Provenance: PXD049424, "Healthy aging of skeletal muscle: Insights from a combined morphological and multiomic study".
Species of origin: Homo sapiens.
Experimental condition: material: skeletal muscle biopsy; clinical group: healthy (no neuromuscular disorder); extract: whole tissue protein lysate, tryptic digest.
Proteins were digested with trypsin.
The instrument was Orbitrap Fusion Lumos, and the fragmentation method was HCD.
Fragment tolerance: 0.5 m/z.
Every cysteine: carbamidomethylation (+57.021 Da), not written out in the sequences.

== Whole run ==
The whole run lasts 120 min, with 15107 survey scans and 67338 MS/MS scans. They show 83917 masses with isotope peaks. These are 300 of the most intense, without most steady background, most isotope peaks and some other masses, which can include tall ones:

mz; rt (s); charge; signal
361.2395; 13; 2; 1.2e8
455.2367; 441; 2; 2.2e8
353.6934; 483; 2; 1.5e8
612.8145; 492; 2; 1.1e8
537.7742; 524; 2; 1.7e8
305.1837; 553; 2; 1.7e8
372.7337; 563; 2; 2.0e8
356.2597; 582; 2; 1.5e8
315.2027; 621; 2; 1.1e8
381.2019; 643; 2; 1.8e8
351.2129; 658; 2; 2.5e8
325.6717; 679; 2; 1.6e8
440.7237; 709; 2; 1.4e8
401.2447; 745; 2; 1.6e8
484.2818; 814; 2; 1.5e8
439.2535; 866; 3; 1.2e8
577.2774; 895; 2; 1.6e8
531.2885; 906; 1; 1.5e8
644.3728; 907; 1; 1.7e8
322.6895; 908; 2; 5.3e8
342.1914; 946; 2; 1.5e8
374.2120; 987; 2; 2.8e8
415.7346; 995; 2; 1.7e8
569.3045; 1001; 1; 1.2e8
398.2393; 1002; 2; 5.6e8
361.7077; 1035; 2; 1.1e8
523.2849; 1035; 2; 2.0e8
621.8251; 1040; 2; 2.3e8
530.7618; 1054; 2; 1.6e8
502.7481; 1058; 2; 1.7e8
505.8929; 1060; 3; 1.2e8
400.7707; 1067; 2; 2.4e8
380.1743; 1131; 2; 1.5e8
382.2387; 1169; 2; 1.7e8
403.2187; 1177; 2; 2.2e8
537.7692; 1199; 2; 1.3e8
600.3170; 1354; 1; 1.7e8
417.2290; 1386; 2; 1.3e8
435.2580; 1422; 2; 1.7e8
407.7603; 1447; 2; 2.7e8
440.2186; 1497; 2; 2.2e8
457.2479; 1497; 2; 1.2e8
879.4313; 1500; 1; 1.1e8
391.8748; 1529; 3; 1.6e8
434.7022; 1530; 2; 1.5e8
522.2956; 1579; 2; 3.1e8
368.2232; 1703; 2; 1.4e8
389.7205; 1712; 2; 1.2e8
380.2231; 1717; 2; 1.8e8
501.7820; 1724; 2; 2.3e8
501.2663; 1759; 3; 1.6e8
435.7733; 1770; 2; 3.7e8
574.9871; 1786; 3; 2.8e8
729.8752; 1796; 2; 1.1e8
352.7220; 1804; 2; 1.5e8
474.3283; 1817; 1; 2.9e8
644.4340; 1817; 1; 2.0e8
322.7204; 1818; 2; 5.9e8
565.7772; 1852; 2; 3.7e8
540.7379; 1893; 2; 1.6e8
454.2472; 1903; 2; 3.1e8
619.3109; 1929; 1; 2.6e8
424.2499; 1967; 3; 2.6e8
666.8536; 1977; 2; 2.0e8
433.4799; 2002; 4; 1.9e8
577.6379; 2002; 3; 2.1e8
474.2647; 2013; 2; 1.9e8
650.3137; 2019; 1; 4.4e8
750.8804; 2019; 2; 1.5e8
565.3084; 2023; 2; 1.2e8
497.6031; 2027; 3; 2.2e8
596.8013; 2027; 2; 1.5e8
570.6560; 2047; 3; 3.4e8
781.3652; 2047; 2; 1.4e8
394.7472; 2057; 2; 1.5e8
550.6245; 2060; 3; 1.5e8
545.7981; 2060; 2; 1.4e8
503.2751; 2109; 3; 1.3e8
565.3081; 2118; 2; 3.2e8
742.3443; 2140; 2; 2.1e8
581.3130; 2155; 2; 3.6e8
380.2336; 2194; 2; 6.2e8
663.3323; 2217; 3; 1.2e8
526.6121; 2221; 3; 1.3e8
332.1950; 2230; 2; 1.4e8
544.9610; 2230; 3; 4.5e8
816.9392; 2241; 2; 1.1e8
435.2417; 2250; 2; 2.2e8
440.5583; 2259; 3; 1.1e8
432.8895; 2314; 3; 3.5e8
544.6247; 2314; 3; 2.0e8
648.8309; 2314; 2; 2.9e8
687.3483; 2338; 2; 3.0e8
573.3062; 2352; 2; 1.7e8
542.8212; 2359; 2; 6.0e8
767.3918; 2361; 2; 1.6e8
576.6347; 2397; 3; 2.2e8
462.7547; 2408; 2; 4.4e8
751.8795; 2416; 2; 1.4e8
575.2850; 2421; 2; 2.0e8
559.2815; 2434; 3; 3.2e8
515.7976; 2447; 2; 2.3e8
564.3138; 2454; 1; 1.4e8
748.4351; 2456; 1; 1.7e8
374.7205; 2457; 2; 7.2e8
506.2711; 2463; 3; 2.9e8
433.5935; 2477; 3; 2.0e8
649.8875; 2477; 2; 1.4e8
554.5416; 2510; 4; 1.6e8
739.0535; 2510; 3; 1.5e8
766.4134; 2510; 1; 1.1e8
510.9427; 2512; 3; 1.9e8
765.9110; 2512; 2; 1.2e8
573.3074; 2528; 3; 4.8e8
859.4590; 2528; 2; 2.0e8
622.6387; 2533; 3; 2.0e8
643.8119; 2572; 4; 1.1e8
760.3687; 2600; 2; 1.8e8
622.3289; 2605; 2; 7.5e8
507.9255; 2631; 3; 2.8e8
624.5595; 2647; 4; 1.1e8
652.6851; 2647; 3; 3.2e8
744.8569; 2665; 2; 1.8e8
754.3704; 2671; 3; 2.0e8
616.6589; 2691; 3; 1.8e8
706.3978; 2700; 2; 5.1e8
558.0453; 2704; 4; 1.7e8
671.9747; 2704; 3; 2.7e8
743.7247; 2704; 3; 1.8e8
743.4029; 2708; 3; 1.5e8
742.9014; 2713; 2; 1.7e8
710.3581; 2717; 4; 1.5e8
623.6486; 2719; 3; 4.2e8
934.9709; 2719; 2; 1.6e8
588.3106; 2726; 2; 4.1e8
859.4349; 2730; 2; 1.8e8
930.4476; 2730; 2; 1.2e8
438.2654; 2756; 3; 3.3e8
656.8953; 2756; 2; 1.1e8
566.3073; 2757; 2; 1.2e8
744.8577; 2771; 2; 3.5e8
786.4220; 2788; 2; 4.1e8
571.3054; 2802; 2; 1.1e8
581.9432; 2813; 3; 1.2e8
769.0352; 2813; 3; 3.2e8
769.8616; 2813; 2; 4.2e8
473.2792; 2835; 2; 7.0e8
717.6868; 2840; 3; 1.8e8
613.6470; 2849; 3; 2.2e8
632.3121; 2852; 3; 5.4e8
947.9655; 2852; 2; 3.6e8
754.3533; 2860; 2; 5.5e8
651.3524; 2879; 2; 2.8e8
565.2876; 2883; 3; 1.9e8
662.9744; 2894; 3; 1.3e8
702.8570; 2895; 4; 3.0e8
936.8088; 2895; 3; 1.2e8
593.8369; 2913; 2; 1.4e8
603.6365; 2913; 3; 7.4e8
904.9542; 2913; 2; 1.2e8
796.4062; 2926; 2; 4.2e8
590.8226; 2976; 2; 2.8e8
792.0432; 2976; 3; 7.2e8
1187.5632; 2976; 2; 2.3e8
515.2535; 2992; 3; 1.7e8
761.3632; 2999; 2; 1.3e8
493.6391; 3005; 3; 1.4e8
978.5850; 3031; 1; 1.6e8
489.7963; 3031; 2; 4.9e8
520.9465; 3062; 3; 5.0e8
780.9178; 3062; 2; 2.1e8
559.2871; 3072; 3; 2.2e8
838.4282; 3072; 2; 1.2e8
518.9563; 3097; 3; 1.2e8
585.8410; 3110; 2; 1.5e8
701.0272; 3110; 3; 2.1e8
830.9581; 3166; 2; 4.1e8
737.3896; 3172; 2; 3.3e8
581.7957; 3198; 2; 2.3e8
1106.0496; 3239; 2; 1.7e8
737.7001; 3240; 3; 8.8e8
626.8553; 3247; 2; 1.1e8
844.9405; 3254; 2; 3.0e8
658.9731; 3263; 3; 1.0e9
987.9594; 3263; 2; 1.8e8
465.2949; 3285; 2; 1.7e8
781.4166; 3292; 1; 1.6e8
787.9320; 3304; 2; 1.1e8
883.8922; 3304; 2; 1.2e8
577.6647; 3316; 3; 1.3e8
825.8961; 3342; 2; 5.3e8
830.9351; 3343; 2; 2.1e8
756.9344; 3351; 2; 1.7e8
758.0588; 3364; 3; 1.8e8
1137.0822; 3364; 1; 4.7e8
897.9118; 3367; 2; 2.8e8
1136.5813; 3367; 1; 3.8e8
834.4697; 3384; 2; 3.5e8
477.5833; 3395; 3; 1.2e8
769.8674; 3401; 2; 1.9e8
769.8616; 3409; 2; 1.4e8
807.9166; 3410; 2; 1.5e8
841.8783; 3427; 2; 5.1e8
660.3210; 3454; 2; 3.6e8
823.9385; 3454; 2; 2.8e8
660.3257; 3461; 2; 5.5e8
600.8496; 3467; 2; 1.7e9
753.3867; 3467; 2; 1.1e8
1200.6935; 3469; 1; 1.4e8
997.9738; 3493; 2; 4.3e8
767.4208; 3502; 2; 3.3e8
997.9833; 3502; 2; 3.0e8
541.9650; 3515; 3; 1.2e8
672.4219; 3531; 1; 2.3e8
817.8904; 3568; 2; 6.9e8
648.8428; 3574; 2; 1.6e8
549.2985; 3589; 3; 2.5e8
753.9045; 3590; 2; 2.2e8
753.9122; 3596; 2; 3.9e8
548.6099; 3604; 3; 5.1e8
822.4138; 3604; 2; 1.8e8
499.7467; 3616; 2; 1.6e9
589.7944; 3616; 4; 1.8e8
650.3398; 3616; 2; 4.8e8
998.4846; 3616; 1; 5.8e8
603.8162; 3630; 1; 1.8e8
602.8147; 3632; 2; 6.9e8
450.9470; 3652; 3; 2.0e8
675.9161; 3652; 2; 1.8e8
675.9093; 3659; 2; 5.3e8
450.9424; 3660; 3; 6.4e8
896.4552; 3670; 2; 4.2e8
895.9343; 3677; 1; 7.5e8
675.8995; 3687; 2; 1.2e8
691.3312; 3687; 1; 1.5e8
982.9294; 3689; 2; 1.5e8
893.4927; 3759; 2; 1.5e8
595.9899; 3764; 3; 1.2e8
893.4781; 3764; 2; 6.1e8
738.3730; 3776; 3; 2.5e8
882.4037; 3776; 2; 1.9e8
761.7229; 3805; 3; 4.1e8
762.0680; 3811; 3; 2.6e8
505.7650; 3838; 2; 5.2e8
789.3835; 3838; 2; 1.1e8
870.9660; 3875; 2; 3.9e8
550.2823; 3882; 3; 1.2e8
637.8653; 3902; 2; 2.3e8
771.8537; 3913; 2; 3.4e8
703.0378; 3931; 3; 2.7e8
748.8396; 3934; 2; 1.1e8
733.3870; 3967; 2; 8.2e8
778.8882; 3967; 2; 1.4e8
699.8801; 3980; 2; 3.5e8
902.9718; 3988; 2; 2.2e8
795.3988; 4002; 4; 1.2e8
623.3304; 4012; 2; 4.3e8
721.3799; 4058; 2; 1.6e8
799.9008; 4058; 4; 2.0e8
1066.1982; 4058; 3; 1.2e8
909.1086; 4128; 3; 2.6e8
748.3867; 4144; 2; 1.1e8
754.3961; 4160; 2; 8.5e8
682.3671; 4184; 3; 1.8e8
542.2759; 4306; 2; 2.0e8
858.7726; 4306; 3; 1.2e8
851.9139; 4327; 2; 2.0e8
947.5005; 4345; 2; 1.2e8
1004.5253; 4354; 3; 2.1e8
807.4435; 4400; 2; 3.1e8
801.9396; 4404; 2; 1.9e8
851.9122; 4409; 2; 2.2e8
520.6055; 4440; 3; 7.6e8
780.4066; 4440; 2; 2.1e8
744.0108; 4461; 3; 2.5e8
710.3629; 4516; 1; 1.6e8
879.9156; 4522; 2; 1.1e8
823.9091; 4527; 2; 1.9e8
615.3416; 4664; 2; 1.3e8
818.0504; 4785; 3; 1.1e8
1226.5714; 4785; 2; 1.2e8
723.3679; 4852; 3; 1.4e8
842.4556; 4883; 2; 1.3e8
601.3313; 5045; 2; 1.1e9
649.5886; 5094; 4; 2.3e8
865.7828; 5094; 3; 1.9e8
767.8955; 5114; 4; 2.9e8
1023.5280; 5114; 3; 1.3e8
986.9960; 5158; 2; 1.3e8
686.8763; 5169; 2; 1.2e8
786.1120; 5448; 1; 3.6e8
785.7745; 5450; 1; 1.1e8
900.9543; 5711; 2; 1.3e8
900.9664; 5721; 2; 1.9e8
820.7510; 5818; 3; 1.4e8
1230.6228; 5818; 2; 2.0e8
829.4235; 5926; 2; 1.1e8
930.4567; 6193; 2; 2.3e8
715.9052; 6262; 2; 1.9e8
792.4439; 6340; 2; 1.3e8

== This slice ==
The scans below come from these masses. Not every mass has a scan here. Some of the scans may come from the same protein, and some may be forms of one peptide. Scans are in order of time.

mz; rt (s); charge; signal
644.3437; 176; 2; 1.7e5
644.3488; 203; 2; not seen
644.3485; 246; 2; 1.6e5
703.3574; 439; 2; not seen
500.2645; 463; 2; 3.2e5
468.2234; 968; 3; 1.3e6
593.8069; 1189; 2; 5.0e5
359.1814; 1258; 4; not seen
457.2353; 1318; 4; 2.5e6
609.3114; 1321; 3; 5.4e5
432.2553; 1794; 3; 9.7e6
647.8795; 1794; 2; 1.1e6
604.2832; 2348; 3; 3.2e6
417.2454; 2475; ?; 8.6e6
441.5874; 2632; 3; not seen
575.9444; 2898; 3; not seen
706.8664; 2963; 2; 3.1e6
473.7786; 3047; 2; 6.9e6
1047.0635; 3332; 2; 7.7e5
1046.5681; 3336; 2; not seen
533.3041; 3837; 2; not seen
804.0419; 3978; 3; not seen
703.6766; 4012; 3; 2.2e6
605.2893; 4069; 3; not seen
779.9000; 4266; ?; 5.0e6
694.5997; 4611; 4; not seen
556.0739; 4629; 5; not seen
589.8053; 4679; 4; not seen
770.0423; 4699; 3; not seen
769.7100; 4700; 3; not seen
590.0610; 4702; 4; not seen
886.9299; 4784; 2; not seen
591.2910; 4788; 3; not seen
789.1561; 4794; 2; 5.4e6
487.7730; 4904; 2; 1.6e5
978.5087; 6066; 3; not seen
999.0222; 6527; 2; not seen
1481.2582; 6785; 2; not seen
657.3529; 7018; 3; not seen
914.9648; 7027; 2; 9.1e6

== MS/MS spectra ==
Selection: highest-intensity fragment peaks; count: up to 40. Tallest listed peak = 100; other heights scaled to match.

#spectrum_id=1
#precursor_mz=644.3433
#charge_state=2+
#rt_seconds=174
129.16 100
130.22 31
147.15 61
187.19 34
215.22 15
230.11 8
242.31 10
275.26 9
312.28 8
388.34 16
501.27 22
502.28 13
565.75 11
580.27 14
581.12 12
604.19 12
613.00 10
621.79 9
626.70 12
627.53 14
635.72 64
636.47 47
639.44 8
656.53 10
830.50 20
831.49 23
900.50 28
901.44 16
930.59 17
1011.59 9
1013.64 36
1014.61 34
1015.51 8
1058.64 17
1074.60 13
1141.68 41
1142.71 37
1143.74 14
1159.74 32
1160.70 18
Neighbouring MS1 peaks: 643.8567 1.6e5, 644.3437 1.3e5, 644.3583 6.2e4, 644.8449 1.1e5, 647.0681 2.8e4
Fragment ions: 129.16 = y1-H2O, 635.72 = precursor-H2O 2+, 147.15 = y1, 1141.68 = b11, 1142.71 = b11 isotope, 1159.74 = y11, 831.49 = y8, 501.27 = y5, 1160.70 = y11 isotope, 1058.64 = y10, 930.59 = y9, 230.11 = b2
Sequence: KTQVTN(deam)NPGTVK - less likely, 30%; alternatively KTQVTNN(deam)PGTVK - less likely, 15%; alternatively KTQ(deam)VTNNPGTVK - less likely, 5%; alternatively something unlisted - about even, 50%
From: Isoform 3 of PDZ and LIM domain protein 5 (PDLIM5, Q96HC4-3), if the peptide is right

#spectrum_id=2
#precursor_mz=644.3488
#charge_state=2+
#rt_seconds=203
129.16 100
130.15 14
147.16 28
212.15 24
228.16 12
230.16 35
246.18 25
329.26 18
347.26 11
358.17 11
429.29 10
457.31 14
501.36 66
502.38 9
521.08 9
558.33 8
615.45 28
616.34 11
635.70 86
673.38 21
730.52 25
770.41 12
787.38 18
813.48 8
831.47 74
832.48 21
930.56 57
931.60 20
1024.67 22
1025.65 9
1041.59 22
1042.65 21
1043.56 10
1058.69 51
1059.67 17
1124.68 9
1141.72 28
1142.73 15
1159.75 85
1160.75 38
Fragment ions: 129.16 = y1-H2O, 635.70 = precursor-H2O 2+, 1159.75 = y11, 831.47 = y8, 501.36 = y5, 930.56 = y9, 1058.69 = y10, 1160.75 = y11 isotope, 230.16 = b2, 1141.72 = b11, 615.45 = y6, 147.16 = y1, 246.18 = y2, 730.52 = y7, 212.15 = b2-H2O, 1024.67 = b10-H2O, 1041.59 = y10-NH3, 673.38 = b6, 832.48 = y8 isotope, 931.60 = y9 isotope, 787.38 = b7, 329.26 = y3-H2O, 1059.67 = y10 isotope, 1142.73 = b11 isotope, 457.31 = b4, 770.41 = b7-NH3, 228.16 = y2-H2O, 616.34 = y6 isotope, 358.17 = b3, 347.26 = y3, 429.29 = a4, 1025.65 = b10-H2O isotope, 1124.68 = b11-NH3, 502.38 = y5 isotope, 558.33 = b5, 813.48 = y8-H2O
Sequence: KTQVTN(deam)NPGTVK - highly likely, 90%; alternatively KTQVTNN(deam)PGTVK - less likely, 10%
From: Isoform 3 of PDZ and LIM domain protein 5 (PDLIM5, Q96HC4-3)

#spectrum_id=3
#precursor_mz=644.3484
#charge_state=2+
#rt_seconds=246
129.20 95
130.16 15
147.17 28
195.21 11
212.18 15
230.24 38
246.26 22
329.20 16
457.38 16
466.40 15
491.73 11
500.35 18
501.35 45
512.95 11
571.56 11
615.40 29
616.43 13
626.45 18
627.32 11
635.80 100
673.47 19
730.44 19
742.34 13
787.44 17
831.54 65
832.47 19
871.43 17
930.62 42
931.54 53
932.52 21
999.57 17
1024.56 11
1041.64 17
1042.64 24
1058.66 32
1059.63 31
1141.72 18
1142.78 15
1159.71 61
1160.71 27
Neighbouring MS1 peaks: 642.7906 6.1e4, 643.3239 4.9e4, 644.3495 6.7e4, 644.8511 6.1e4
Same precursor as scan 2. The peaks in common include scan 2's y2, y5, y6, y7, y8, y9, y10 and y11.
Fragment ions: 635.80 = precursor-H2O 2+, 129.20 = y1-H2O, 831.54 = y8, 1159.71 = y11, 501.35 = y5, 930.62 = y9, 230.24 = b2, 1058.66 = y10, 615.40 = y6, 147.17 = y1, 1160.71 = y11 isotope, 1042.64 = b10, 246.26 = y2, 730.44 = y7, 832.47 = y8 isotope, 673.47 = b6, 1141.72 = b11, 787.44 = b7, 1041.64 = y10-NH3, 457.38 = b4, 1142.78 = b11 isotope, 212.18 = b2-H2O, 616.43 = y6 isotope, 571.56 = b11 2+ or y11-H2O 2+, 1024.56 = b10-H2O
Sequence: KTQVTN(deam)NPGTVK - highly likely, 85%; alternatively KTQVTNN(deam)PGTVK - less likely, 15%
From: Isoform 3 of PDZ and LIM domain protein 5 (PDLIM5, Q96HC4-3)

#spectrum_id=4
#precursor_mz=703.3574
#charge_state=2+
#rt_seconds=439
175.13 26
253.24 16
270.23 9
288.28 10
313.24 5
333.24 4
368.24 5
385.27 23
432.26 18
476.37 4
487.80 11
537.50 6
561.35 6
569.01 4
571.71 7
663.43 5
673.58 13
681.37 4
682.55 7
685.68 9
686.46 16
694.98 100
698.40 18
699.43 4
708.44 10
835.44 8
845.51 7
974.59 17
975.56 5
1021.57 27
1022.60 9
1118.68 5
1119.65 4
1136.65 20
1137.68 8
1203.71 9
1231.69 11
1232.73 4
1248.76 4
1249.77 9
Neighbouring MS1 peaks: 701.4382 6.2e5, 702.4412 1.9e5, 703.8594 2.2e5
Fragment ions: 1021.57 = y8, 175.13 = y1, 385.27 = b3, 1136.65 = y9, 432.26 = y4, 698.40 = y6, 974.59 = b7, 253.24 = b2-NH3, 1231.69 = b10, 487.80 = b7 2+, 708.44 = b5, 270.23 = b2, 1022.60 = y8 isotope, 1203.71 = a10, 835.44 = y7, 1137.68 = y9 isotope, 845.51 = b6, 537.50 = b8 2+, 561.35 = y5, 368.24 = b3-NH3, 975.56 = b7 isotope, 1118.68 = y9-H2O, 1232.73 = b10 isotope, 681.37 = y6-NH3, 699.43 = y6 isotope, 333.24 = y3, 569.01 = y9 2+
Sequence: LRDWHHEVSAR - almost certain, 99%
From: Isoform 3 of PDZ and LIM domain protein 5 (PDLIM5, Q96HC4-3) (or a close relative)

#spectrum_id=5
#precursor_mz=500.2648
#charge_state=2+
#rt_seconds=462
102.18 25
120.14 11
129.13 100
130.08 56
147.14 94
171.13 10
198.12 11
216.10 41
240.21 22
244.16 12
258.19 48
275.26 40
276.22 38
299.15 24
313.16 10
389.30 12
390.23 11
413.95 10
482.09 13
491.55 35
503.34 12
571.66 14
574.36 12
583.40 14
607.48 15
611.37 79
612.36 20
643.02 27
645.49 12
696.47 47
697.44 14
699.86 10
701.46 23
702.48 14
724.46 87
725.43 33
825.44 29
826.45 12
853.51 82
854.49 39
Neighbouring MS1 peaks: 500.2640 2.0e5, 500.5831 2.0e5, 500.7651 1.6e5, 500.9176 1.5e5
Fragment ions: 129.13 = y1-H2O, 147.14 = y1, 724.46 = b7, 853.51 = b8, 611.37 = b6, 258.19 = y2-H2O, 854.49 = b8 isotope, 276.22 = y2, 491.55 = precursor-H2O 2+, 725.43 = b7 isotope, 825.44 = a8, 299.15 = b2, 701.46 = y7, 612.36 = b6 isotope, 583.40 = a6, 702.48 = y7 isotope, 389.30 = y3
Sequence: (fo)-NRPGSALEK - more likely than not, 75%; alternatively something unlisted - less likely, 25%
From: Cytochrome b-c1 complex subunit 1, mitochondrial (UQCRC1, P31930), if the peptide is right

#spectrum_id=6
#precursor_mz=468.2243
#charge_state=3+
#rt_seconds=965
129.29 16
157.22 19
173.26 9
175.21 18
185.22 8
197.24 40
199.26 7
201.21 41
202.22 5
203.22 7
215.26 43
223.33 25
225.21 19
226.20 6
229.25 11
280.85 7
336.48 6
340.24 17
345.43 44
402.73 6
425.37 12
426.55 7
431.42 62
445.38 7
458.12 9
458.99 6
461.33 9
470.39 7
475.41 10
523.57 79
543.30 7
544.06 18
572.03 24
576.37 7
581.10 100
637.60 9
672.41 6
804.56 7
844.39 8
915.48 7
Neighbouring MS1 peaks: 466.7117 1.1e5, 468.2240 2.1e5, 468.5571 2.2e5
Fragment ions: 581.10 = y10 2+, 523.57 = y9 2+, 431.42 = y7 2+, 345.43 = y5 2+, 215.26 = a2, 223.33 = y3 2+, 572.03 = y10-H2O 2+, 225.21 = b2-H2O, 157.22 = y1-H2O or y2-H2O 2+, 175.21 = y1, 340.24 = b3-H2O, 425.37 = y11 3+, 637.60 = y11 2+, 844.39 = y7-NH3, 445.38 = y3, 804.56 = y6, 280.85 = y4 2+, 915.48 = y8-NH3, 543.30 = y4-NH3, 672.41 = y5-NH3, 402.73 = y6 2+
Sequence: ELDIAGDEDNRR - almost certain, 99%
From: SH3 domain-binding glutamic acid-rich protein (SH3BGR, P55822)

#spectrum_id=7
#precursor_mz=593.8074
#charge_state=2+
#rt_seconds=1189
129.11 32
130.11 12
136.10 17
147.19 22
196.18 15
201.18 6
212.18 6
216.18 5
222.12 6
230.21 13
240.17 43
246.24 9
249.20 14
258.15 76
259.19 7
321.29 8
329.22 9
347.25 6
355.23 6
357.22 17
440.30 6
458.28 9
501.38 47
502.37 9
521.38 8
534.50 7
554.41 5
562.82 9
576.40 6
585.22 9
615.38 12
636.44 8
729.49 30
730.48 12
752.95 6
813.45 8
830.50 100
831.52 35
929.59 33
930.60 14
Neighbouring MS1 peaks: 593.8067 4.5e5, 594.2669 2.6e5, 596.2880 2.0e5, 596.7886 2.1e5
Against scan 3, this peptide measures about 101.08 Da lighter. Shared peaks include that scan's y1, y2, y5 and y6.
Fragment ions: 830.50 = y8, 258.15 = b2, 501.38 = y5, 240.17 = b2-H2O, 831.52 = y8 isotope, 929.59 = y9, 129.11 = y1-H2O, 729.49 = y7, 147.19 = y1, 357.22 = b3, 930.60 = y9 isotope, 230.21 = a2, 615.38 = y6, 730.48 = y7 isotope, 458.28 = b4, 329.22 = a3 or y3-H2O, 502.37 = y5 isotope, 246.24 = y2, 813.45 = y8-NH3, 347.25 = y3, 440.30 = b4-H2O, 554.41 = b5-H2O
Sequence: (fo)-TQVTNNPGTVK - highly likely, 90%
From: Isoform 3 of PDZ and LIM domain protein 5 (PDLIM5, Q96HC4-3)

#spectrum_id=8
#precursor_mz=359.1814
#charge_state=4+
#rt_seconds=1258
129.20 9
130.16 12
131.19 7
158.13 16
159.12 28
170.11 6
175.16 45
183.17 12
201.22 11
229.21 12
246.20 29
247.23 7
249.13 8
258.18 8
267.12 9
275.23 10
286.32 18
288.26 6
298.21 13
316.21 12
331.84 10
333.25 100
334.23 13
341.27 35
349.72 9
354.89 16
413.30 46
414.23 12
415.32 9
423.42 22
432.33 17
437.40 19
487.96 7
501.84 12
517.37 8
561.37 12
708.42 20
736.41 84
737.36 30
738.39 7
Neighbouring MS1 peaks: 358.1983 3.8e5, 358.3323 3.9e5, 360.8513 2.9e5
Relative to scan 4, the neutral mass is about 28.00 Da heavier. The peaks in common include scan 4's y1, y3, y4 and y5. Shifted by that mass, divided by the ion's charge: scan 4's b2 to 298.21, b3 to 413.30, b5 to 736.41, b7 2+ to 501.84.
Fragment ions: 333.25 = y3, 736.41 = b5, 413.30 = b3, 175.16 = y1, 737.36 = b5 isotope, 246.20 = y2, 159.12 = Imm-W, 437.40 = b6 2+, 432.33 = y4, 354.89 = precursor-H2O 4+, 158.13 = y1-NH3, 298.21 = b2, 501.84 = b7 2+, 229.21 = y2-NH3, 561.37 = y5, 414.23 = b3 isotope, 316.21 = y3-NH3, 349.72 = y6 2+
Sequence: (fo)-LRDWHHEVSAR - highly likely, 90%
From: Isoform 3 of PDZ and LIM domain protein 5 (PDLIM5, Q96HC4-3) (or a close relative)

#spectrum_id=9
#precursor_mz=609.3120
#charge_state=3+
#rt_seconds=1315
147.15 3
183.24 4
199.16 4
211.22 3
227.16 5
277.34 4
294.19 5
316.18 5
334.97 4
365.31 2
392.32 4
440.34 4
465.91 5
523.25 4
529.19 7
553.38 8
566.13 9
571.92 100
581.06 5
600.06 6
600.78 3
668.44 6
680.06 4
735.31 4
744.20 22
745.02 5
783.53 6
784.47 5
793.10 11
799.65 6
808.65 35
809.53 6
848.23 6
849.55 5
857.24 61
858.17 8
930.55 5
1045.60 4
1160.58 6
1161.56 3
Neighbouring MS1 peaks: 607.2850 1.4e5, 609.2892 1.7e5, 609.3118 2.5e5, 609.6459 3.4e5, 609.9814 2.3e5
Fragment ions: 571.92 = y14 3+, 857.24 = y14 2+, 808.65 = y13 2+, 744.20 = y12 2+, 553.38 = y4, 668.44 = y5, 783.53 = y6, 465.91 = y7 2+, 930.55 = y7, 392.32 = y6 2+, 1045.60 = y8, 277.34 = y4 2+, 440.34 = y3, 523.25 = y8 2+, 183.24 = a2, 334.97 = y5 2+, 147.15 = y1, 211.22 = b2
Sequence: IPEGERVDFDDIHRK - almost certain, 99%
From: Troponin T, slow skeletal muscle (TNNT1, P13805)

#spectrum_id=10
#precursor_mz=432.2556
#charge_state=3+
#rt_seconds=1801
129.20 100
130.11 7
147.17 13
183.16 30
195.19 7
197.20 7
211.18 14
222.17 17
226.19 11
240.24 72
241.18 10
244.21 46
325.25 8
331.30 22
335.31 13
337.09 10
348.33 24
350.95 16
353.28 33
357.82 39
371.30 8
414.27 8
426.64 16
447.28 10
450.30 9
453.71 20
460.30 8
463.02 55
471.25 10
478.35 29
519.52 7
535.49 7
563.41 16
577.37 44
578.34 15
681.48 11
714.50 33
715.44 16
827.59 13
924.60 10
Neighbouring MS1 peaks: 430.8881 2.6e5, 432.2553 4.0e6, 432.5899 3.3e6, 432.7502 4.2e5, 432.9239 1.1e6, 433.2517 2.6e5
Fragment ions: 129.20 = y1-H2O, 463.02 = y8 2+, 244.21 = y2, 577.37 = y5, 357.82 = y6 2+, 353.28 = b3-H2O, 714.50 = y6, 478.35 = y4, 331.30 = y3, 350.95 = b6-H2O 2+, 715.44 = y6 isotope, 426.64 = precursor-H2O 3+, 563.41 = b5-H2O, 578.34 = y5 isotope, 147.17 = y1, 827.59 = y7, 226.19 = y2-H2O, 924.60 = y8, 450.30 = b4-H2O, 460.30 = y4-H2O, 371.30 = b3, 414.27 = y7 2+, 519.52 = y9 2+
Sequence: EKIPLHVFSPK - almost certain, 99%
From: Isoform 3 of PDZ and LIM domain protein 5 (PDLIM5, Q96HC4-3) (or a close relative)

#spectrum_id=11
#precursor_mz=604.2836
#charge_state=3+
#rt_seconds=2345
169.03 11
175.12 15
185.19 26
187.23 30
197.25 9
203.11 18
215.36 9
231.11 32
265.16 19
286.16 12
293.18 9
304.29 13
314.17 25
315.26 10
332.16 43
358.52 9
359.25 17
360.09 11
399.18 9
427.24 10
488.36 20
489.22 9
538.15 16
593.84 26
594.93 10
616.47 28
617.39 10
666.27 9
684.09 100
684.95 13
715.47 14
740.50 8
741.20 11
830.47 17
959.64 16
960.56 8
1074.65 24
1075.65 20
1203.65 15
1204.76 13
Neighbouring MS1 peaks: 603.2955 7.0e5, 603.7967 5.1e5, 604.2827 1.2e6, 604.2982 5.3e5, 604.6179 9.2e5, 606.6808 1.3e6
Fragment ions: 684.09 = y11 2+, 332.16 = b3, 231.11 = b2, 616.47 = y5, 314.17 = b3-H2O, 1074.65 = y9, 488.36 = y4, 1075.65 = y9 isotope, 203.11 = a2, 830.47 = y7, 359.25 = y3, 538.15 = y9 2+, 959.64 = y8, 1203.65 = y10, 175.12 = y1, 715.47 = y6, 1204.76 = y10 isotope, 617.39 = y5 isotope, 358.52 = y6 2+, 960.56 = y8 isotope, 740.50 = y12 2+
Sequence: DDTIYEDEDVKEAIR - almost certain, 99%
From: Cytochrome b-c1 complex subunit 7 (UQCRB, P14927)

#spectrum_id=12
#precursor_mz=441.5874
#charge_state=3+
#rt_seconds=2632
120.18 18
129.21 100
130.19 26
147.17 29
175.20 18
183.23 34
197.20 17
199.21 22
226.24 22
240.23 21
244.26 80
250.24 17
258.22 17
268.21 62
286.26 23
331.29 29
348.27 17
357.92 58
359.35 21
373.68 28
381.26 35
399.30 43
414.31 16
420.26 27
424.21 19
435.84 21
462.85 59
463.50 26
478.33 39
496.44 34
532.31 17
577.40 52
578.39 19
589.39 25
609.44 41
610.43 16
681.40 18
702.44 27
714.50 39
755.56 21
Compared with scan 10, the neutral mass is about 28.00 Da heavier. Recurring here: scan 10's y1, y2, y3, y4, y5, y6, y6 2+ and y8 2+. Moved by the same mass: that scan's b3 to 399.30.
Fragment ions: 129.21 = y1-H2O, 244.26 = y2, 268.21 = b2-H2O, 462.85 = y8 2+, 357.92 = y6 2+, 577.40 = y5, 399.30 = b3, 609.44 = b5, 478.33 = y4, 714.50 = y6, 381.26 = b3-H2O, 496.44 = b4, 331.29 = y3, 147.17 = y1, 373.68 = b6 2+, 286.26 = b2, 226.24 = y2-H2O, 435.84 = precursor-H2O 3+, 578.39 = y5 isotope, 120.18 = Imm-F, 258.22 = a2, 414.31 = y7 2+ or b7-H2O 2+, 610.43 = b5 isotope
Sequence: (fo)-EKIPLHVFSPK - highly likely, 90%
From: Isoform 3 of PDZ and LIM domain protein 5 (PDLIM5, Q96HC4-3) (or a close relative)

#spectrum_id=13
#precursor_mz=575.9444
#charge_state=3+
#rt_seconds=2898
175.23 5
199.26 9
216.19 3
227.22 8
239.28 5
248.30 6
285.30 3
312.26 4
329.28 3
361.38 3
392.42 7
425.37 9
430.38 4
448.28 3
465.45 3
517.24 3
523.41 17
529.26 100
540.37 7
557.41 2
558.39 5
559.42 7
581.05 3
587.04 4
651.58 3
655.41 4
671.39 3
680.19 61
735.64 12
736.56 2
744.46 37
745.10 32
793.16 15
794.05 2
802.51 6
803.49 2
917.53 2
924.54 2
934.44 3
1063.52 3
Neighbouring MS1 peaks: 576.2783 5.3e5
Fragment ions: 529.26 = y13 3+, 680.19 = y11 2+, 744.46 = y12 2+, 523.41 = y4-NH3, 793.16 = y13 2+, 735.64 = y12-H2O 2+, 425.37 = y3, 540.37 = y4, 802.51 = y6, 175.23 = y1, 239.28 = b2, 587.04 = y9 2+, 655.41 = y5, 312.26 = y2, 924.54 = b8, 917.53 = y7, 803.49 = y6 isotope
Sequence: (fo)-IPEGERVDFDDIHR - highly likely, 85%; alternatively something unlisted - less likely, 15%
From: Troponin T, slow skeletal muscle (TNNT1, P13805)

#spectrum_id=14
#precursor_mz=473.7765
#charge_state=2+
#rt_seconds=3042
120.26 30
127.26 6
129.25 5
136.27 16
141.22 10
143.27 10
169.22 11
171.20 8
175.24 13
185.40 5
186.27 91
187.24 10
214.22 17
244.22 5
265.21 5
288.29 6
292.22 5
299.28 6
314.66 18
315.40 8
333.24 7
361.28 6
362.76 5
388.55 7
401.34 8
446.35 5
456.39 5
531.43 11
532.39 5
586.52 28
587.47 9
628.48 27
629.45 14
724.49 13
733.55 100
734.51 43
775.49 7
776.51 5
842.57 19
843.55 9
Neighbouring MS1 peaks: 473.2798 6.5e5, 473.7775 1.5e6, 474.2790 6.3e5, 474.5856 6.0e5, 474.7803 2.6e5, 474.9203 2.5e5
Fragment ions: 733.55 = y6, 186.27 = a2, 734.51 = y6 isotope, 120.26 = Imm-F, 586.52 = y5, 214.22 = b2, 175.24 = y1, 587.47 = y5 isotope, 401.34 = y3, 333.24 = a3, 361.28 = b3, 288.29 = y2
Sequence: NVFNALIR - almost certain, 98%
From: Mitochondrial 2-oxoglutarate/malate carrier protein (SLC25A11, Q02978)

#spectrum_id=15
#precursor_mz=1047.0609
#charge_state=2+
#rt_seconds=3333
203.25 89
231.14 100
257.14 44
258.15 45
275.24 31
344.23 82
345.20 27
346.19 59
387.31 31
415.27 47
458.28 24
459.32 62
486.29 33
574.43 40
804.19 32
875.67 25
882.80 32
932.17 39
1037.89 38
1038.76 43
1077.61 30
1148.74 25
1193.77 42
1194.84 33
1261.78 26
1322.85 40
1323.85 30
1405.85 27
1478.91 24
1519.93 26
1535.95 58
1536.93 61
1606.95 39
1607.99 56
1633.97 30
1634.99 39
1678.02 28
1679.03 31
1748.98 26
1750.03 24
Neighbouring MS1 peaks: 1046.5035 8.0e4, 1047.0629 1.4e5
Fragment ions: 231.14 = b2, 203.25 = a2, 344.23 = b3, 459.32 = y4, 1536.93 = y14 isotope, 346.19 = y3, 1535.95 = y14, 415.27 = b4, 258.15 = y2-NH3, 257.14 = y2-H2O, 1193.77 = y10, 1322.85 = y11, 574.43 = y5, 1606.95 = y15, 1037.89 = precursor-H2O 2+, 486.29 = b5, 1194.84 = y10 isotope, 804.19 = y15 2+, 275.24 = y2, 387.31 = a4, 1679.03 = y16 isotope, 1633.97 = b16, 1323.85 = y11 isotope, 1678.02 = y16, 1405.85 = b14, 1748.98 = y17, 1750.03 = y17 isotope, 458.28 = a5, 1478.91 = y13
Sequence: MVLAAAGGVEHQQLLDLAQK selected as M+1 - less likely, 35%; alternatively MVLAAAGGVEHQ(deam)QLLDLAQK - less likely, 25%; alternatively MVLAAAGGVEHQQ(deam)LLDLAQK - less likely, 15%; alternatively something unlisted - less likely, 25%
From: Cytochrome b-c1 complex subunit 1, mitochondrial (UQCRC1, P31930), if the peptide is right

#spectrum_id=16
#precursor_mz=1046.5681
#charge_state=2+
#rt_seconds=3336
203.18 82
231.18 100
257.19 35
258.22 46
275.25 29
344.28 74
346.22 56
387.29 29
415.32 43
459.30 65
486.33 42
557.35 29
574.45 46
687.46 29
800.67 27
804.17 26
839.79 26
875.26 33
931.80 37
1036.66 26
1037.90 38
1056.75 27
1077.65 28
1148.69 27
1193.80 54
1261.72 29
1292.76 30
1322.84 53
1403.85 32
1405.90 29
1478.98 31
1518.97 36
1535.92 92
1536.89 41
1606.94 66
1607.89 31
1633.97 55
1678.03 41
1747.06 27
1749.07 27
Fragment ions: 231.18 = b2, 1535.92 = y14, 203.18 = a2, 344.28 = b3, 1606.94 = y15, 459.30 = y4, 346.22 = y3, 1633.97 = b16, 1193.80 = y10, 1322.84 = y11, 258.22 = y2-NH3, 574.45 = y5, 415.32 = b4, 486.33 = b5, 1536.89 = y14 isotope, 1678.03 = y16, 1037.90 = precursor-H2O 2+, 931.80 = y18 2+, 1518.97 = b15, 257.19 = y2-H2O, 875.26 = y17 2+, 1478.98 = y13, 1607.89 = y15 isotope, 1292.76 = b13, 687.46 = y6, 387.29 = a4, 557.35 = b6 or y5-NH3, 275.25 = y2, 1405.90 = b14, 1747.06 = b17, 1056.75 = y9, 1749.07 = y17, 800.67 = y7, 839.79 = y16 2+, 1036.66 = b11, 804.17 = y15 2+
Sequence: MVLAAAGGVEHQQLLDLAQK - almost certain, 99%
From: Cytochrome b-c1 complex subunit 1, mitochondrial (UQCRC1, P31930)

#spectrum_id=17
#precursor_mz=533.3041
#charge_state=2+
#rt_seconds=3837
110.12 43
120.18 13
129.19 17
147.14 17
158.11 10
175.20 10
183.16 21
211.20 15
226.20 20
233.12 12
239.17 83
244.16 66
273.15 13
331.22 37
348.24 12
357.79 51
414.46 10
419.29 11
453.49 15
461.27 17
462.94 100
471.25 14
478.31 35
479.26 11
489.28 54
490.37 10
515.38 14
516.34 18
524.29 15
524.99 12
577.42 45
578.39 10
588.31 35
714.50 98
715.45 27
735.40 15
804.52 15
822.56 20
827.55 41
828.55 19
Compared with scan 12, the neutral mass is about 257.15 Da lighter. Recurring here: scan 12's y1, y2, y3, y4, y5, y6, y6 2+ and y8 2+. Shifted by that mass: scan 12's b4 to 239.17 (b2 here).
Fragment ions: 462.94 = y8 2+, 714.50 = y6, 239.17 = b2, 244.16 = y2, 489.28 = b4, 357.79 = y6 2+, 577.42 = y5, 110.12 = Imm-H, 827.55 = y7, 331.22 = y3, 588.31 = b5, 478.31 = y4, 715.45 = y6 isotope, 822.56 = b7, 226.20 = y2-H2O, 828.55 = y7 isotope, 129.19 = y1-H2O, 147.14 = y1, 461.27 = y4-NH3 or a4, 211.20 = a2, 524.29 = precursor-H2O 2+, 804.52 = b7-H2O, 735.40 = b6, 471.25 = b4-H2O, 120.18 = Imm-F, 479.26 = y4 isotope, 578.39 = y5 isotope, 490.37 = b4 isotope, 414.46 = y7 2+
Sequence: (fo)-IPLHVFSPK - more likely than not, 80%; alternatively something unlisted - less likely, 20%
From: Isoform 3 of PDZ and LIM domain protein 5 (PDLIM5, Q96HC4-3) (or a close relative), if the peptide is right

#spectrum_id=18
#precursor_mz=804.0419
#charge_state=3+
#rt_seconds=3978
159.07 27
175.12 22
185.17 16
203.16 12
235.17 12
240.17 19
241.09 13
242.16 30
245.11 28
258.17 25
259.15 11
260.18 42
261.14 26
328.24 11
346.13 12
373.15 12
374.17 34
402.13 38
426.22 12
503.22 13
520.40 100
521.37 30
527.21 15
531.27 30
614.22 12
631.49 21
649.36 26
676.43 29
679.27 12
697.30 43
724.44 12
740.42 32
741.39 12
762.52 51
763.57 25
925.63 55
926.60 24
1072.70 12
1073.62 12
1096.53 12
Fragment ions: 520.40 = y4, 925.63 = y7, 762.52 = y6, 260.18 = y2, 521.37 = y4 isotope, 242.16 = y2-H2O, 159.07 = Imm-W, 649.36 = y5, 258.17 = b2, 763.57 = y6 isotope, 926.60 = y7 isotope, 631.49 = y5-H2O, 240.17 = b2-H2O, 527.21 = b4-H2O, 1072.70 = y8, 426.22 = b3-H2O
Sequence: EQWTKYEEEN(deam)FYLEPYLK - about even, 55%; alternatively EQWTKYEEENFYLEPYLK selected as M+1 - less likely, 25%; alternatively something unlisted - less likely, 20%
From: Cytochrome b-c1 complex subunit 7 (UQCRB, P14927), if the peptide is right

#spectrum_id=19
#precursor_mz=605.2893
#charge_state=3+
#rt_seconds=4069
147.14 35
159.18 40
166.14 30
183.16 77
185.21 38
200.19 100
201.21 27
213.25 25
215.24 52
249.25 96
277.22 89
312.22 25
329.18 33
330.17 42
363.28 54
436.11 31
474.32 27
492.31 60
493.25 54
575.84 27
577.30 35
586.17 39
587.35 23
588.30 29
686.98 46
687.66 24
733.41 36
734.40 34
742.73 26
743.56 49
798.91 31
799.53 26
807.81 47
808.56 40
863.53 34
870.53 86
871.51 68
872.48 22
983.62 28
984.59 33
Fragment ions: 200.19 = b2, 183.16 = b2-NH3, 492.31 = y4, 363.28 = y3, 743.56 = y12 2+, 807.81 = y13 2+, 686.98 = y11 2+, 159.18 = Imm-W, 586.17 = y9 2+, 147.14 = y1, 734.40 = y6, 329.18 = b3, 984.59 = y8, 436.11 = y7 2+, 588.30 = y5-NH3, 575.84 = y14-H2O 3+, 474.32 = y4-H2O, 312.22 = b3-NH3
Sequence: AQELSDWIHQ(deam)LESEK - highly likely, 90%
From: Troponin T, slow skeletal muscle (TNNT1, P13805)

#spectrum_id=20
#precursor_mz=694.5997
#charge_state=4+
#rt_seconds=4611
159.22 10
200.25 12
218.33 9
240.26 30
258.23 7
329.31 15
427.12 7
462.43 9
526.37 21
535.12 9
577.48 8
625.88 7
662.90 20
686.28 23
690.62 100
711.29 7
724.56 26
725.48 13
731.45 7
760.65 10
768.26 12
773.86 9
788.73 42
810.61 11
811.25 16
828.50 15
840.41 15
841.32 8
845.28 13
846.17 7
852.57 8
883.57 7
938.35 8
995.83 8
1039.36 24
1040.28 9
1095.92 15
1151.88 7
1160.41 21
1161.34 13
Fragment ions: 788.73 = y13 2+, 240.26 = b2-H2O, 724.56 = y6, 1039.36 = y17 2+, 1160.41 = y19 2+, 526.37 = y13 3+, 840.41 = y21 3+, 1095.92 = y18 2+, 329.31 = b3, 845.28 = y14 2+, 725.48 = y6 isotope, 200.25 = y2-H2O, 159.22 = Imm-W, 535.12 = y9 2+, 462.43 = y4, 773.86 = y19 3+, 218.33 = y2, 852.57 = y7, 938.35 = y15 2+, 995.83 = y16 2+, 577.48 = y5, 427.12 = y7 2+, 258.23 = b2, 883.57 = b8-H2O, 625.88 = y15 3+
Sequence: EKAQELSDWIHQLESEKFDLMAK - almost certain, 99%
From: Troponin T, slow skeletal muscle (TNNT1, P13805)

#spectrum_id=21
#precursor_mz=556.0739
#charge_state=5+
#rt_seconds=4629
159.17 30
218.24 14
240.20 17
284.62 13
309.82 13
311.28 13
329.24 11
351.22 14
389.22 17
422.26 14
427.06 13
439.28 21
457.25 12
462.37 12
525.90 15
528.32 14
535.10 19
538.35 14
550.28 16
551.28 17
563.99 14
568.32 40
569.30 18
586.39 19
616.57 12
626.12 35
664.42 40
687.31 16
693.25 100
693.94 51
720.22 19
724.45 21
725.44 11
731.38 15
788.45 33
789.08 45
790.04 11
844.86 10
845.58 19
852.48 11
Fragment ions: 693.25 = y17 3+, 664.42 = y16 3+, 568.32 = b5-H2O, 626.12 = y15 3+, 788.45 = y13 2+, 159.17 = Imm-W, 724.45 = y6, 439.28 = b4-H2O, 720.22 = y12 2+, 586.39 = b5, 240.20 = b2-H2O, 218.24 = y2, 462.37 = y4, 457.25 = b4, 852.48 = y7, 329.24 = b3, 725.44 = y6 isotope, 844.86 = y14 2+
Sequence: EKAQELSDWIHQLESEKFDLMAK selected as M+1 - about even, 45%; alternatively EKAQELSDWIHQ(deam)LESEKFDLMAK - less likely, 30%; alternatively something unlisted - less likely, 25%
From: Troponin T, slow skeletal muscle (TNNT1, P13805), if the peptide is right

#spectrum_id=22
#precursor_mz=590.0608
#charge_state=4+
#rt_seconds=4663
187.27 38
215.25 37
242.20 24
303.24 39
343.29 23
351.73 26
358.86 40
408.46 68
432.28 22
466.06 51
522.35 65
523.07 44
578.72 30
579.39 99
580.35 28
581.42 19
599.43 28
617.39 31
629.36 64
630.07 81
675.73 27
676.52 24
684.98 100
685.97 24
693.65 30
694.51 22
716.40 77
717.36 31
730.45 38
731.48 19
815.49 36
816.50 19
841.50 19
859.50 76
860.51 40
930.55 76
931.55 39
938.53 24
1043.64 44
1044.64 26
Fragment ions: 579.39 = y4, 716.40 = y5, 930.55 = y7, 859.50 = b7, 408.46 = y6 2+, 522.35 = y8 2+, 629.36 = y10 2+, 1043.64 = y8, 358.86 = y5 2+, 860.51 = b7 isotope, 303.24 = y2, 931.55 = y7 isotope, 730.45 = b6, 815.49 = y6, 617.39 = b5, 717.36 = y5 isotope, 578.72 = y9 2+, 693.65 = y11 2+, 580.35 = y4 isotope, 599.43 = b5-H2O, 1044.64 = y8 isotope, 432.28 = y3, 816.50 = y6 isotope, 731.48 = b6 isotope, 841.50 = b7-H2O
Sequence: MEKDLLELQTLIDVHFEQR - almost certain, 99%
From: Troponin T, slow skeletal muscle (TNNT1, P13805)

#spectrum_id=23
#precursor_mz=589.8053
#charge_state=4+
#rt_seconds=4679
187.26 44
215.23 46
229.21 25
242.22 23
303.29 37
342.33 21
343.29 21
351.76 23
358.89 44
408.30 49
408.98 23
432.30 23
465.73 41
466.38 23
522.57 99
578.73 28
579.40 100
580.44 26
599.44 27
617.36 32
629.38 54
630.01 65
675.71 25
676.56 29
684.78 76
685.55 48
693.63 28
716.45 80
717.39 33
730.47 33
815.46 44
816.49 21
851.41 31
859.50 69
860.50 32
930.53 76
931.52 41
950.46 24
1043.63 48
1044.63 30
Relative to scan 22, the neutral mass is about 1.02 Da lighter. Recurring here: scan 22's y5 2+, y6, y6 2+, y7, y8, y8 2+, y9 2+ and y10 2+.
Fragment ions: 579.40 = y4, 522.57 = y8 2+, 716.45 = y5, 684.78 = y11 2+, 930.53 = y7, 629.38 = y10 2+, 408.30 = y6 2+, 1043.63 = y8, 358.89 = y5 2+, 815.46 = y6, 931.52 = y7 isotope, 303.29 = y2, 717.39 = y5 isotope, 1044.63 = y8 isotope, 578.73 = y9 2+, 580.44 = y4 isotope, 432.30 = y3, 816.49 = y6 isotope
Sequence: M(ox)EKDLLELQ(-nh3)TLIDVHFEQR - more likely than not, 70%; alternatively something unlisted - less likely, 30%
From: Troponin T, slow skeletal muscle (TNNT1, P13805), if the peptide is right

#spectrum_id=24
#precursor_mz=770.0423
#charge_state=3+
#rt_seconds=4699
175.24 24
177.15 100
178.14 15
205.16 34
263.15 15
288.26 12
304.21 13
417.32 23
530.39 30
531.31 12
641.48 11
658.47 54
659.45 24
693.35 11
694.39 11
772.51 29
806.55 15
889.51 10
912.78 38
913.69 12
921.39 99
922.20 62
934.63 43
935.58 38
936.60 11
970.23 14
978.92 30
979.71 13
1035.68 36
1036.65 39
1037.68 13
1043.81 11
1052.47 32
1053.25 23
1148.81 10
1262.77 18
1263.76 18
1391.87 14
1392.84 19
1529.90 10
Fragment ions: 177.15 = a2, 921.39 = y15 2+, 1036.65 = y8, 935.58 = y7, 205.16 = b2, 1052.47 = y17 2+, 530.39 = y4, 978.92 = y16 2+, 772.51 = y6, 175.24 = y1, 659.45 = y5, 417.32 = y3, 1392.84 = y11, 970.23 = y16-H2O 2+, 304.21 = y2, 1037.68 = y8 isotope, 531.31 = y4 isotope, 641.48 = y5-H2O, 1043.81 = y17-H2O 2+, 936.60 = y7 isotope, 1529.90 = y12
Sequence: GFFDPNTHENLTYLQ(deam)LLER - more likely than not, 65%; alternatively GFFDPNTHEN(deam)LTYLQLLER - less likely, 15%; alternatively GFFDPN(deam)THENLTYLQLLER - less likely, 10%
From: Plectin (PLEC, Q15149) (or a close relative)

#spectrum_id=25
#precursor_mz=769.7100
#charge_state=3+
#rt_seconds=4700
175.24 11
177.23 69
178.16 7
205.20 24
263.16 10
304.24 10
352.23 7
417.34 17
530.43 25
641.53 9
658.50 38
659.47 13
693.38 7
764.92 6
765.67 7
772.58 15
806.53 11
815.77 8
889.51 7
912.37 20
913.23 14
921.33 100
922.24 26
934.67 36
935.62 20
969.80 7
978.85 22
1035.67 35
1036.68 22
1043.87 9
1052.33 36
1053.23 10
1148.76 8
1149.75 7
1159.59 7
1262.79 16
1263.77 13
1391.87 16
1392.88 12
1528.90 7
Fragment ions: 921.33 = y15 2+, 177.23 = a2, 658.50 = y5, 934.67 = y7, 1052.33 = y17 2+, 1035.67 = y8, 530.43 = y4, 205.20 = b2, 978.85 = y16 2+, 1036.68 = y8 isotope, 935.62 = y7 isotope, 417.34 = y3, 1391.87 = y11, 1262.79 = y10, 659.47 = y5 isotope, 1263.77 = y10 isotope, 1392.88 = y11 isotope, 806.53 = y13-H2O 2+, 175.24 = y1, 304.24 = y2, 641.53 = y5-NH3, 815.77 = y13 2+, 1148.76 = y9, 1528.90 = y12, 969.80 = y16-H2O 2+, 889.51 = b15 2+, 1149.75 = y9 isotope, 1159.59 = b10, 352.23 = b3, 764.92 = y12 2+
Sequence: GFFDPNTHENLTYLQLLER - highly likely, 90%
From: Plectin (PLEC, Q15149) (or a close relative)

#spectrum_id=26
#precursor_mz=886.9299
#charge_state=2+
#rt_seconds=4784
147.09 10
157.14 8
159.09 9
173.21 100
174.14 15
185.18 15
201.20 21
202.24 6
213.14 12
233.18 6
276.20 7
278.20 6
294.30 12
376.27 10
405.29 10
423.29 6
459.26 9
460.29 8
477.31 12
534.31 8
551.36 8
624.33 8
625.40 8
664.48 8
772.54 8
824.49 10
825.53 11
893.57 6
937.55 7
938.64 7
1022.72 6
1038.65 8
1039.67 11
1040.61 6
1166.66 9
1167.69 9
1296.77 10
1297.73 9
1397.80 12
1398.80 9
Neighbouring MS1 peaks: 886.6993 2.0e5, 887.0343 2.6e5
Fragment ions: 185.18 = a2, 477.31 = b4 or y4, 213.14 = b2, 1397.80 = y12, 1296.77 = y11, 376.27 = b3, 824.49 = y7, 147.09 = y1, 1398.80 = y12 isotope, 459.26 = b4-H2O, 1167.69 = y10, 1297.73 = y11 isotope, 624.33 = y5, 1038.65 = y9, 937.55 = y8, 278.20 = y2
Sequence: DPYTEQ(deam)TISLFQAMK - about even, 55%; alternatively DPYTEQTISLFQAMK selected as M+1 - less likely, 35%
From: Plectin (PLEC, Q15149)

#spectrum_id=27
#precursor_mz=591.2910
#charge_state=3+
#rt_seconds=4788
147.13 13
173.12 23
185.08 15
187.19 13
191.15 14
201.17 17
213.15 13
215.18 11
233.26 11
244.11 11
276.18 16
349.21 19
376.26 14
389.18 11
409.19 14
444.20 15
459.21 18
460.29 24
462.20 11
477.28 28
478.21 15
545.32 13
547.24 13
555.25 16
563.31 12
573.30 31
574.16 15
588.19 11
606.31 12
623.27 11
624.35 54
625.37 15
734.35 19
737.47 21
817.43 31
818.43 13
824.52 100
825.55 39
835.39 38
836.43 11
Fragment ions: 824.52 = y7, 624.35 = y5, 825.55 = y7 isotope, 835.39 = b7, 817.43 = b7-H2O, 477.28 = y4 or b4, 460.29 = y4-NH3 or y8-H2O 2+, 737.47 = y6, 349.21 = y3, 734.35 = b6, 459.21 = b4-H2O or y4-H2O, 625.37 = y5 isotope, 185.08 = a2, 376.26 = b3, 409.19 = b7-H2O 2+, 213.15 = b2, 147.13 = y1, 818.43 = b7-H2O isotope, 606.31 = b5, 836.43 = b7 isotope, 588.19 = b5-H2O
Sequence: DPYTEQTISLFQAMK - almost certain, 99%
From: Plectin (PLEC, Q15149)

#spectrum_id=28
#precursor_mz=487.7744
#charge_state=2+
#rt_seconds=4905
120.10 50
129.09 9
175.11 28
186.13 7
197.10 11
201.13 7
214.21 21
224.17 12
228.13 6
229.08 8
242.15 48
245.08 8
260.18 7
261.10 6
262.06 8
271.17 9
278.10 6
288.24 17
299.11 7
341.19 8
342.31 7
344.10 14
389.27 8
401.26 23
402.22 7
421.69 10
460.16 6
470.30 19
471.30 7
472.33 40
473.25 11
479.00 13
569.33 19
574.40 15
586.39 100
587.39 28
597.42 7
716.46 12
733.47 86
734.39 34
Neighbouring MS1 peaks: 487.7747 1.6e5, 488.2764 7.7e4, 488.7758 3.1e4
Relative to scan 14, this peptide measures about 28.00 Da heavier. The peaks in common include that scan's y1, y2, y3, y5 and y6. Shifted by that mass: scan 14's b2 to 242.15, b3 to 389.27.
Fragment ions: 586.39 = y5, 733.47 = y6, 120.10 = Imm-F, 242.15 = b2, 472.33 = y4, 734.39 = y6 isotope, 587.39 = y5 isotope, 175.11 = y1, 401.26 = y3, 214.21 = a2, 569.33 = y5-NH3, 288.24 = y2, 574.40 = b5, 479.00 = precursor-H2O 2+, 716.46 = y6-NH3, 224.17 = b2-H2O, 473.25 = y4 isotope, 271.17 = y2-NH3, 389.27 = b3, 402.22 = y3 isotope
Sequence: (fo)-NVFNALIR - highly likely, 90%
From: Mitochondrial 2-oxoglutarate/malate carrier protein (SLC25A11, Q02978)

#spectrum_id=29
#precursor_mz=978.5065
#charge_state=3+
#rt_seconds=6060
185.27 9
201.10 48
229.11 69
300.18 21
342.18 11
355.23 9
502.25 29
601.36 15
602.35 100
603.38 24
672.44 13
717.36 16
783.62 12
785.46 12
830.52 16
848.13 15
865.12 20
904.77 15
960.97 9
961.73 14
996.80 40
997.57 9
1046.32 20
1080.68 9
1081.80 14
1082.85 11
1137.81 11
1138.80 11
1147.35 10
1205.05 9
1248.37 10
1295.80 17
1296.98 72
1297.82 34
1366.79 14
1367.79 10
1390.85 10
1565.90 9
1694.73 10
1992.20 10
Fragment ions: 602.35 = y6, 1296.98 = y26 2+, 229.11 = b2, 201.10 = a2, 996.80 = y20 2+, 603.38 = y6 isotope, 865.12 = y26 3+, 1046.32 = y21 2+, 1295.80 = y13, 717.36 = y7, 830.52 = y8, 848.13 = y17 2+, 904.77 = y18 2+, 1366.79 = y14, 1081.80 = y22 2+, 783.62 = y16 2+, 342.18 = b3, 1367.79 = y14 isotope, 1147.35 = y23 2+, 1248.37 = y25 2+, 1992.20 = y20, 960.97 = y19 2+, 1080.68 = y10, 1565.90 = y16, 1205.05 = y24 2+
Sequence: DLLPSDMAVALLEAQAGTGHIIDPATSAR - almost certain, 99%
From: Plectin (PLEC, Q15149)

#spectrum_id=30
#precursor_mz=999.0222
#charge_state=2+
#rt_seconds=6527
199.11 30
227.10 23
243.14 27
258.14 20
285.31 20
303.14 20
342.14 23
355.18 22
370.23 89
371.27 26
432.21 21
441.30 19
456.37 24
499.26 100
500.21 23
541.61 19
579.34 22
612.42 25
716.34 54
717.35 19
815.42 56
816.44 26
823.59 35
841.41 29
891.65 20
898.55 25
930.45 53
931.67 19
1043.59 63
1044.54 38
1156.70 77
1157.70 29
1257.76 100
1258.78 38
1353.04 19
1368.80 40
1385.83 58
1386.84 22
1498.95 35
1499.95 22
Relative to scan 22, this peptide measures about 360.18 Da lighter. Shared peaks include that scan's y2, y3, y4, y5, y6, y7 and y8. Moved by the same mass: that scan's b6 to 370.23 (b3 here), b7 to 499.26 (b4 here).
Fragment ions: 1257.76 = y10, 499.26 = b4, 370.23 = b3, 1156.70 = y9, 1043.59 = y8, 1385.83 = y11, 815.42 = y6, 716.34 = y5, 930.45 = y7, 1258.78 = y10 isotope, 1044.54 = y8 isotope, 1498.95 = y12, 841.41 = b7, 1157.70 = y9 isotope, 816.44 = y6 isotope, 371.27 = b3 isotope, 612.42 = b5, 342.14 = a3, 500.21 = b4 isotope, 1386.84 = y11 isotope, 579.34 = y4, 1499.95 = y12 isotope, 432.21 = y3, 303.14 = y2, 717.35 = y5 isotope
Sequence: (fo)-DLLELQTLIDVHFEQR - more likely than not, 75%; alternatively something unlisted - less likely, 25%
From: Troponin T, slow skeletal muscle (TNNT1, P13805), if the peptide is right

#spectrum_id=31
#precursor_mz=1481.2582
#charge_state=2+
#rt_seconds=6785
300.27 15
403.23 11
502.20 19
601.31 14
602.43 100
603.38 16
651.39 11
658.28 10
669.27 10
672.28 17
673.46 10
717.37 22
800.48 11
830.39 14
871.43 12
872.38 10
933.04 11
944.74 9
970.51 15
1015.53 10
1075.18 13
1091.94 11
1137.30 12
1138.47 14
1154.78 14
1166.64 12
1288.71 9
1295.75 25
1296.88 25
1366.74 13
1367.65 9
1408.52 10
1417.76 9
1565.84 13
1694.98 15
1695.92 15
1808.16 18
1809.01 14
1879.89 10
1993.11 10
Against scan 29, this peptide measures about 28.00 Da heavier. The peaks in common include that scan's y6, y7, y8, y13, y14, y16 and y26 2+.
Fragment ions: 602.43 = y6, 1296.88 = y26 2+, 1295.75 = y13, 717.37 = y7, 1808.16 = y18, 603.38 = y6 isotope, 970.51 = b9, 1694.98 = y17, 1695.92 = y17 isotope, 1154.78 = b11, 830.39 = y8, 1809.01 = y18 isotope, 1565.84 = y16, 1366.74 = y14, 871.43 = b8, 800.48 = b7, 651.39 = b6-H2O, 669.27 = b6, 1367.65 = y14 isotope
Sequence: (fo)-DLLPSDMAVALLEAQAGTGHIIDPATSAR - about even, 60%; alternatively DLLPS(fo)DMAVALLEAQAGTGHIIDPATSAR - less likely, 5%; alternatively something unlisted - less likely, 35%
From: Plectin (PLEC, Q15149), if the peptide is right

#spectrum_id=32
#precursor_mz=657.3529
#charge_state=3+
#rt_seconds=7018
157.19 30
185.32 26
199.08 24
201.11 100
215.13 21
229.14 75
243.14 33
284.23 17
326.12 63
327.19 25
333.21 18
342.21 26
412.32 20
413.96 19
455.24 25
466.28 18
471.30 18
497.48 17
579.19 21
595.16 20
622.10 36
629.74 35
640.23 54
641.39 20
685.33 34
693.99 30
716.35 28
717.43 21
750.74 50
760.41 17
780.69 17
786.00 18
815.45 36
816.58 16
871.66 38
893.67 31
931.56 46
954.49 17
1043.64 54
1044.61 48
Compared with scan 22, this peptide measures about 387.18 Da lighter. The peaks in common include that scan's y9 2+, y10 2+ and y11 2+.
Fragment ions: 201.11 = a2, 229.14 = b2, 750.74 = y12 2+, 931.56 = y7, 871.66 = y14 2+, 629.74 = y10 2+, 157.19 = y1-H2O, 693.99 = y11 2+, 342.21 = b3, 579.19 = y9 2+, 471.30 = b4, 466.28 = y7 2+, 760.41 = b13-H2O 2+
Sequence: DLLELQTLIDVHFEQ(deam)R - about even, 55%; alternatively DLLELQTLIDVHFEQR selected as M+1 - less likely, 10%; alternatively something unlisted - less likely, 35%
From: Troponin T, slow skeletal muscle (TNNT1, P13805), if the peptide is right

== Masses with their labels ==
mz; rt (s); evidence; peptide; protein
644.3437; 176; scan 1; KTQVTN(deam)NPGTVK (only a guess); PDLIM5, if the peptide is right
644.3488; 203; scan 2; KTQVTN(deam)NPGTVK (site uncertain); PDLIM5
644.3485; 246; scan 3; KTQVTN(deam)NPGTVK (site uncertain); PDLIM5
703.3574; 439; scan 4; LRDWHHEVSAR; PDLIM5 (or a close relative)
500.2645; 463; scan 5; (fo)-NRPGSALEK (uncertain); UQCRC1, if the peptide is right
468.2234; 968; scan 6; ELDIAGDEDNRR; SH3BGR
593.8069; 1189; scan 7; (fo)-TQVTNNPGTVK; PDLIM5
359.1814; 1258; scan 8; (fo)-LRDWHHEVSAR; PDLIM5 (or a close relative)
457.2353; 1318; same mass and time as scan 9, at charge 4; IPEGERVDFDDIHRK; TNNT1
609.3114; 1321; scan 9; IPEGERVDFDDIHRK; TNNT1
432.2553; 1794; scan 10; EKIPLHVFSPK; PDLIM5 (or a close relative)
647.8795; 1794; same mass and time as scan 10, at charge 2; EKIPLHVFSPK; PDLIM5 (or a close relative)
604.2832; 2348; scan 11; DDTIYEDEDVKEAIR; UQCRB
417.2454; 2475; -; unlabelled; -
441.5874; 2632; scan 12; (fo)-EKIPLHVFSPK; PDLIM5 (or a close relative)
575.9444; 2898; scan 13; (fo)-IPEGERVDFDDIHR; TNNT1
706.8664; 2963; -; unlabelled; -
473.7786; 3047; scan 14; NVFNALIR; SLC25A11
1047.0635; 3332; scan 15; MVLAAAGGVEHQQLLDLAQK selected as M+1 (only a guess); UQCRC1, if the peptide is right
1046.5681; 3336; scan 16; MVLAAAGGVEHQQLLDLAQK; UQCRC1
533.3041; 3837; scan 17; (fo)-IPLHVFSPK (uncertain); PDLIM5 (or a close relative), if the peptide is right
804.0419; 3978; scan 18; EQWTKYEEEN(deam)FYLEPYLK (uncertain); UQCRB, if the peptide is right
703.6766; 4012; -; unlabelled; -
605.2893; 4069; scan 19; AQELSDWIHQ(deam)LESEK; TNNT1
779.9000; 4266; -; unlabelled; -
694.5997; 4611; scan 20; EKAQELSDWIHQLESEKFDLMAK; TNNT1
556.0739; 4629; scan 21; EKAQELSDWIHQLESEKFDLMAK selected as M+1 (only a guess); TNNT1, if the peptide is right
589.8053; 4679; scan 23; M(ox)EKDLLELQ(-nh3)TLIDVHFEQR (uncertain); TNNT1, if the peptide is right
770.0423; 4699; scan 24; GFFDPNTHENLTYLQ(deam)LLER (site uncertain); PLEC (or a close relative)
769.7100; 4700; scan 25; GFFDPNTHENLTYLQLLER; PLEC (or a close relative)
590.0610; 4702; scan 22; MEKDLLELQTLIDVHFEQR; TNNT1
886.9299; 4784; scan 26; DPYTEQ(deam)TISLFQAMK (uncertain); PLEC
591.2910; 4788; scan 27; DPYTEQTISLFQAMK; PLEC
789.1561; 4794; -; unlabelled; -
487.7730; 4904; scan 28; (fo)-NVFNALIR; SLC25A11
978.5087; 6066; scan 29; DLLPSDMAVALLEAQAGTGHIIDPATSAR; PLEC
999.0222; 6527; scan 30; (fo)-DLLELQTLIDVHFEQR (uncertain); TNNT1, if the peptide is right
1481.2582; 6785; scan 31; (fo)-DLLPSDMAVALLEAQAGTGHIIDPATSAR (uncertain); PLEC, if the peptide is right
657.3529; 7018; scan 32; DLLELQTLIDVHFEQ(deam)R (uncertain); TNNT1, if the peptide is right
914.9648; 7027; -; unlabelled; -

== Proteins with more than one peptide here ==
- Scans 2, 3, 4, 7, 8, 10 and 12: 4 peptides of Isoform 3 of PDZ and LIM domain protein 5 (PDLIM5, Q96HC4-3). These scans cover residues 98-109, 185-195 and 199-209 of its 214 residues. 2 of the peptides could also come from a close relative. Scans 1 and 17 may belong here too.
- Scans 9, 13, 19, 20 and 22: 5 peptides of Troponin T, slow skeletal muscle (TNNT1, P13805). These scans cover residues 55-69, 71-89 and 221-243 of its 278 residues. Scans 21, 23, 30 and 32 may belong here too.
- Scans 24, 25, 26, 27 and 29: 3 peptides of Plectin (PLEC, Q15149). These scans cover residues 2989-3007, 3184-3212 and 3910-3924 of its 4684 residues. 1 of the peptides could also come from a close relative. Scan 31 may belong here too.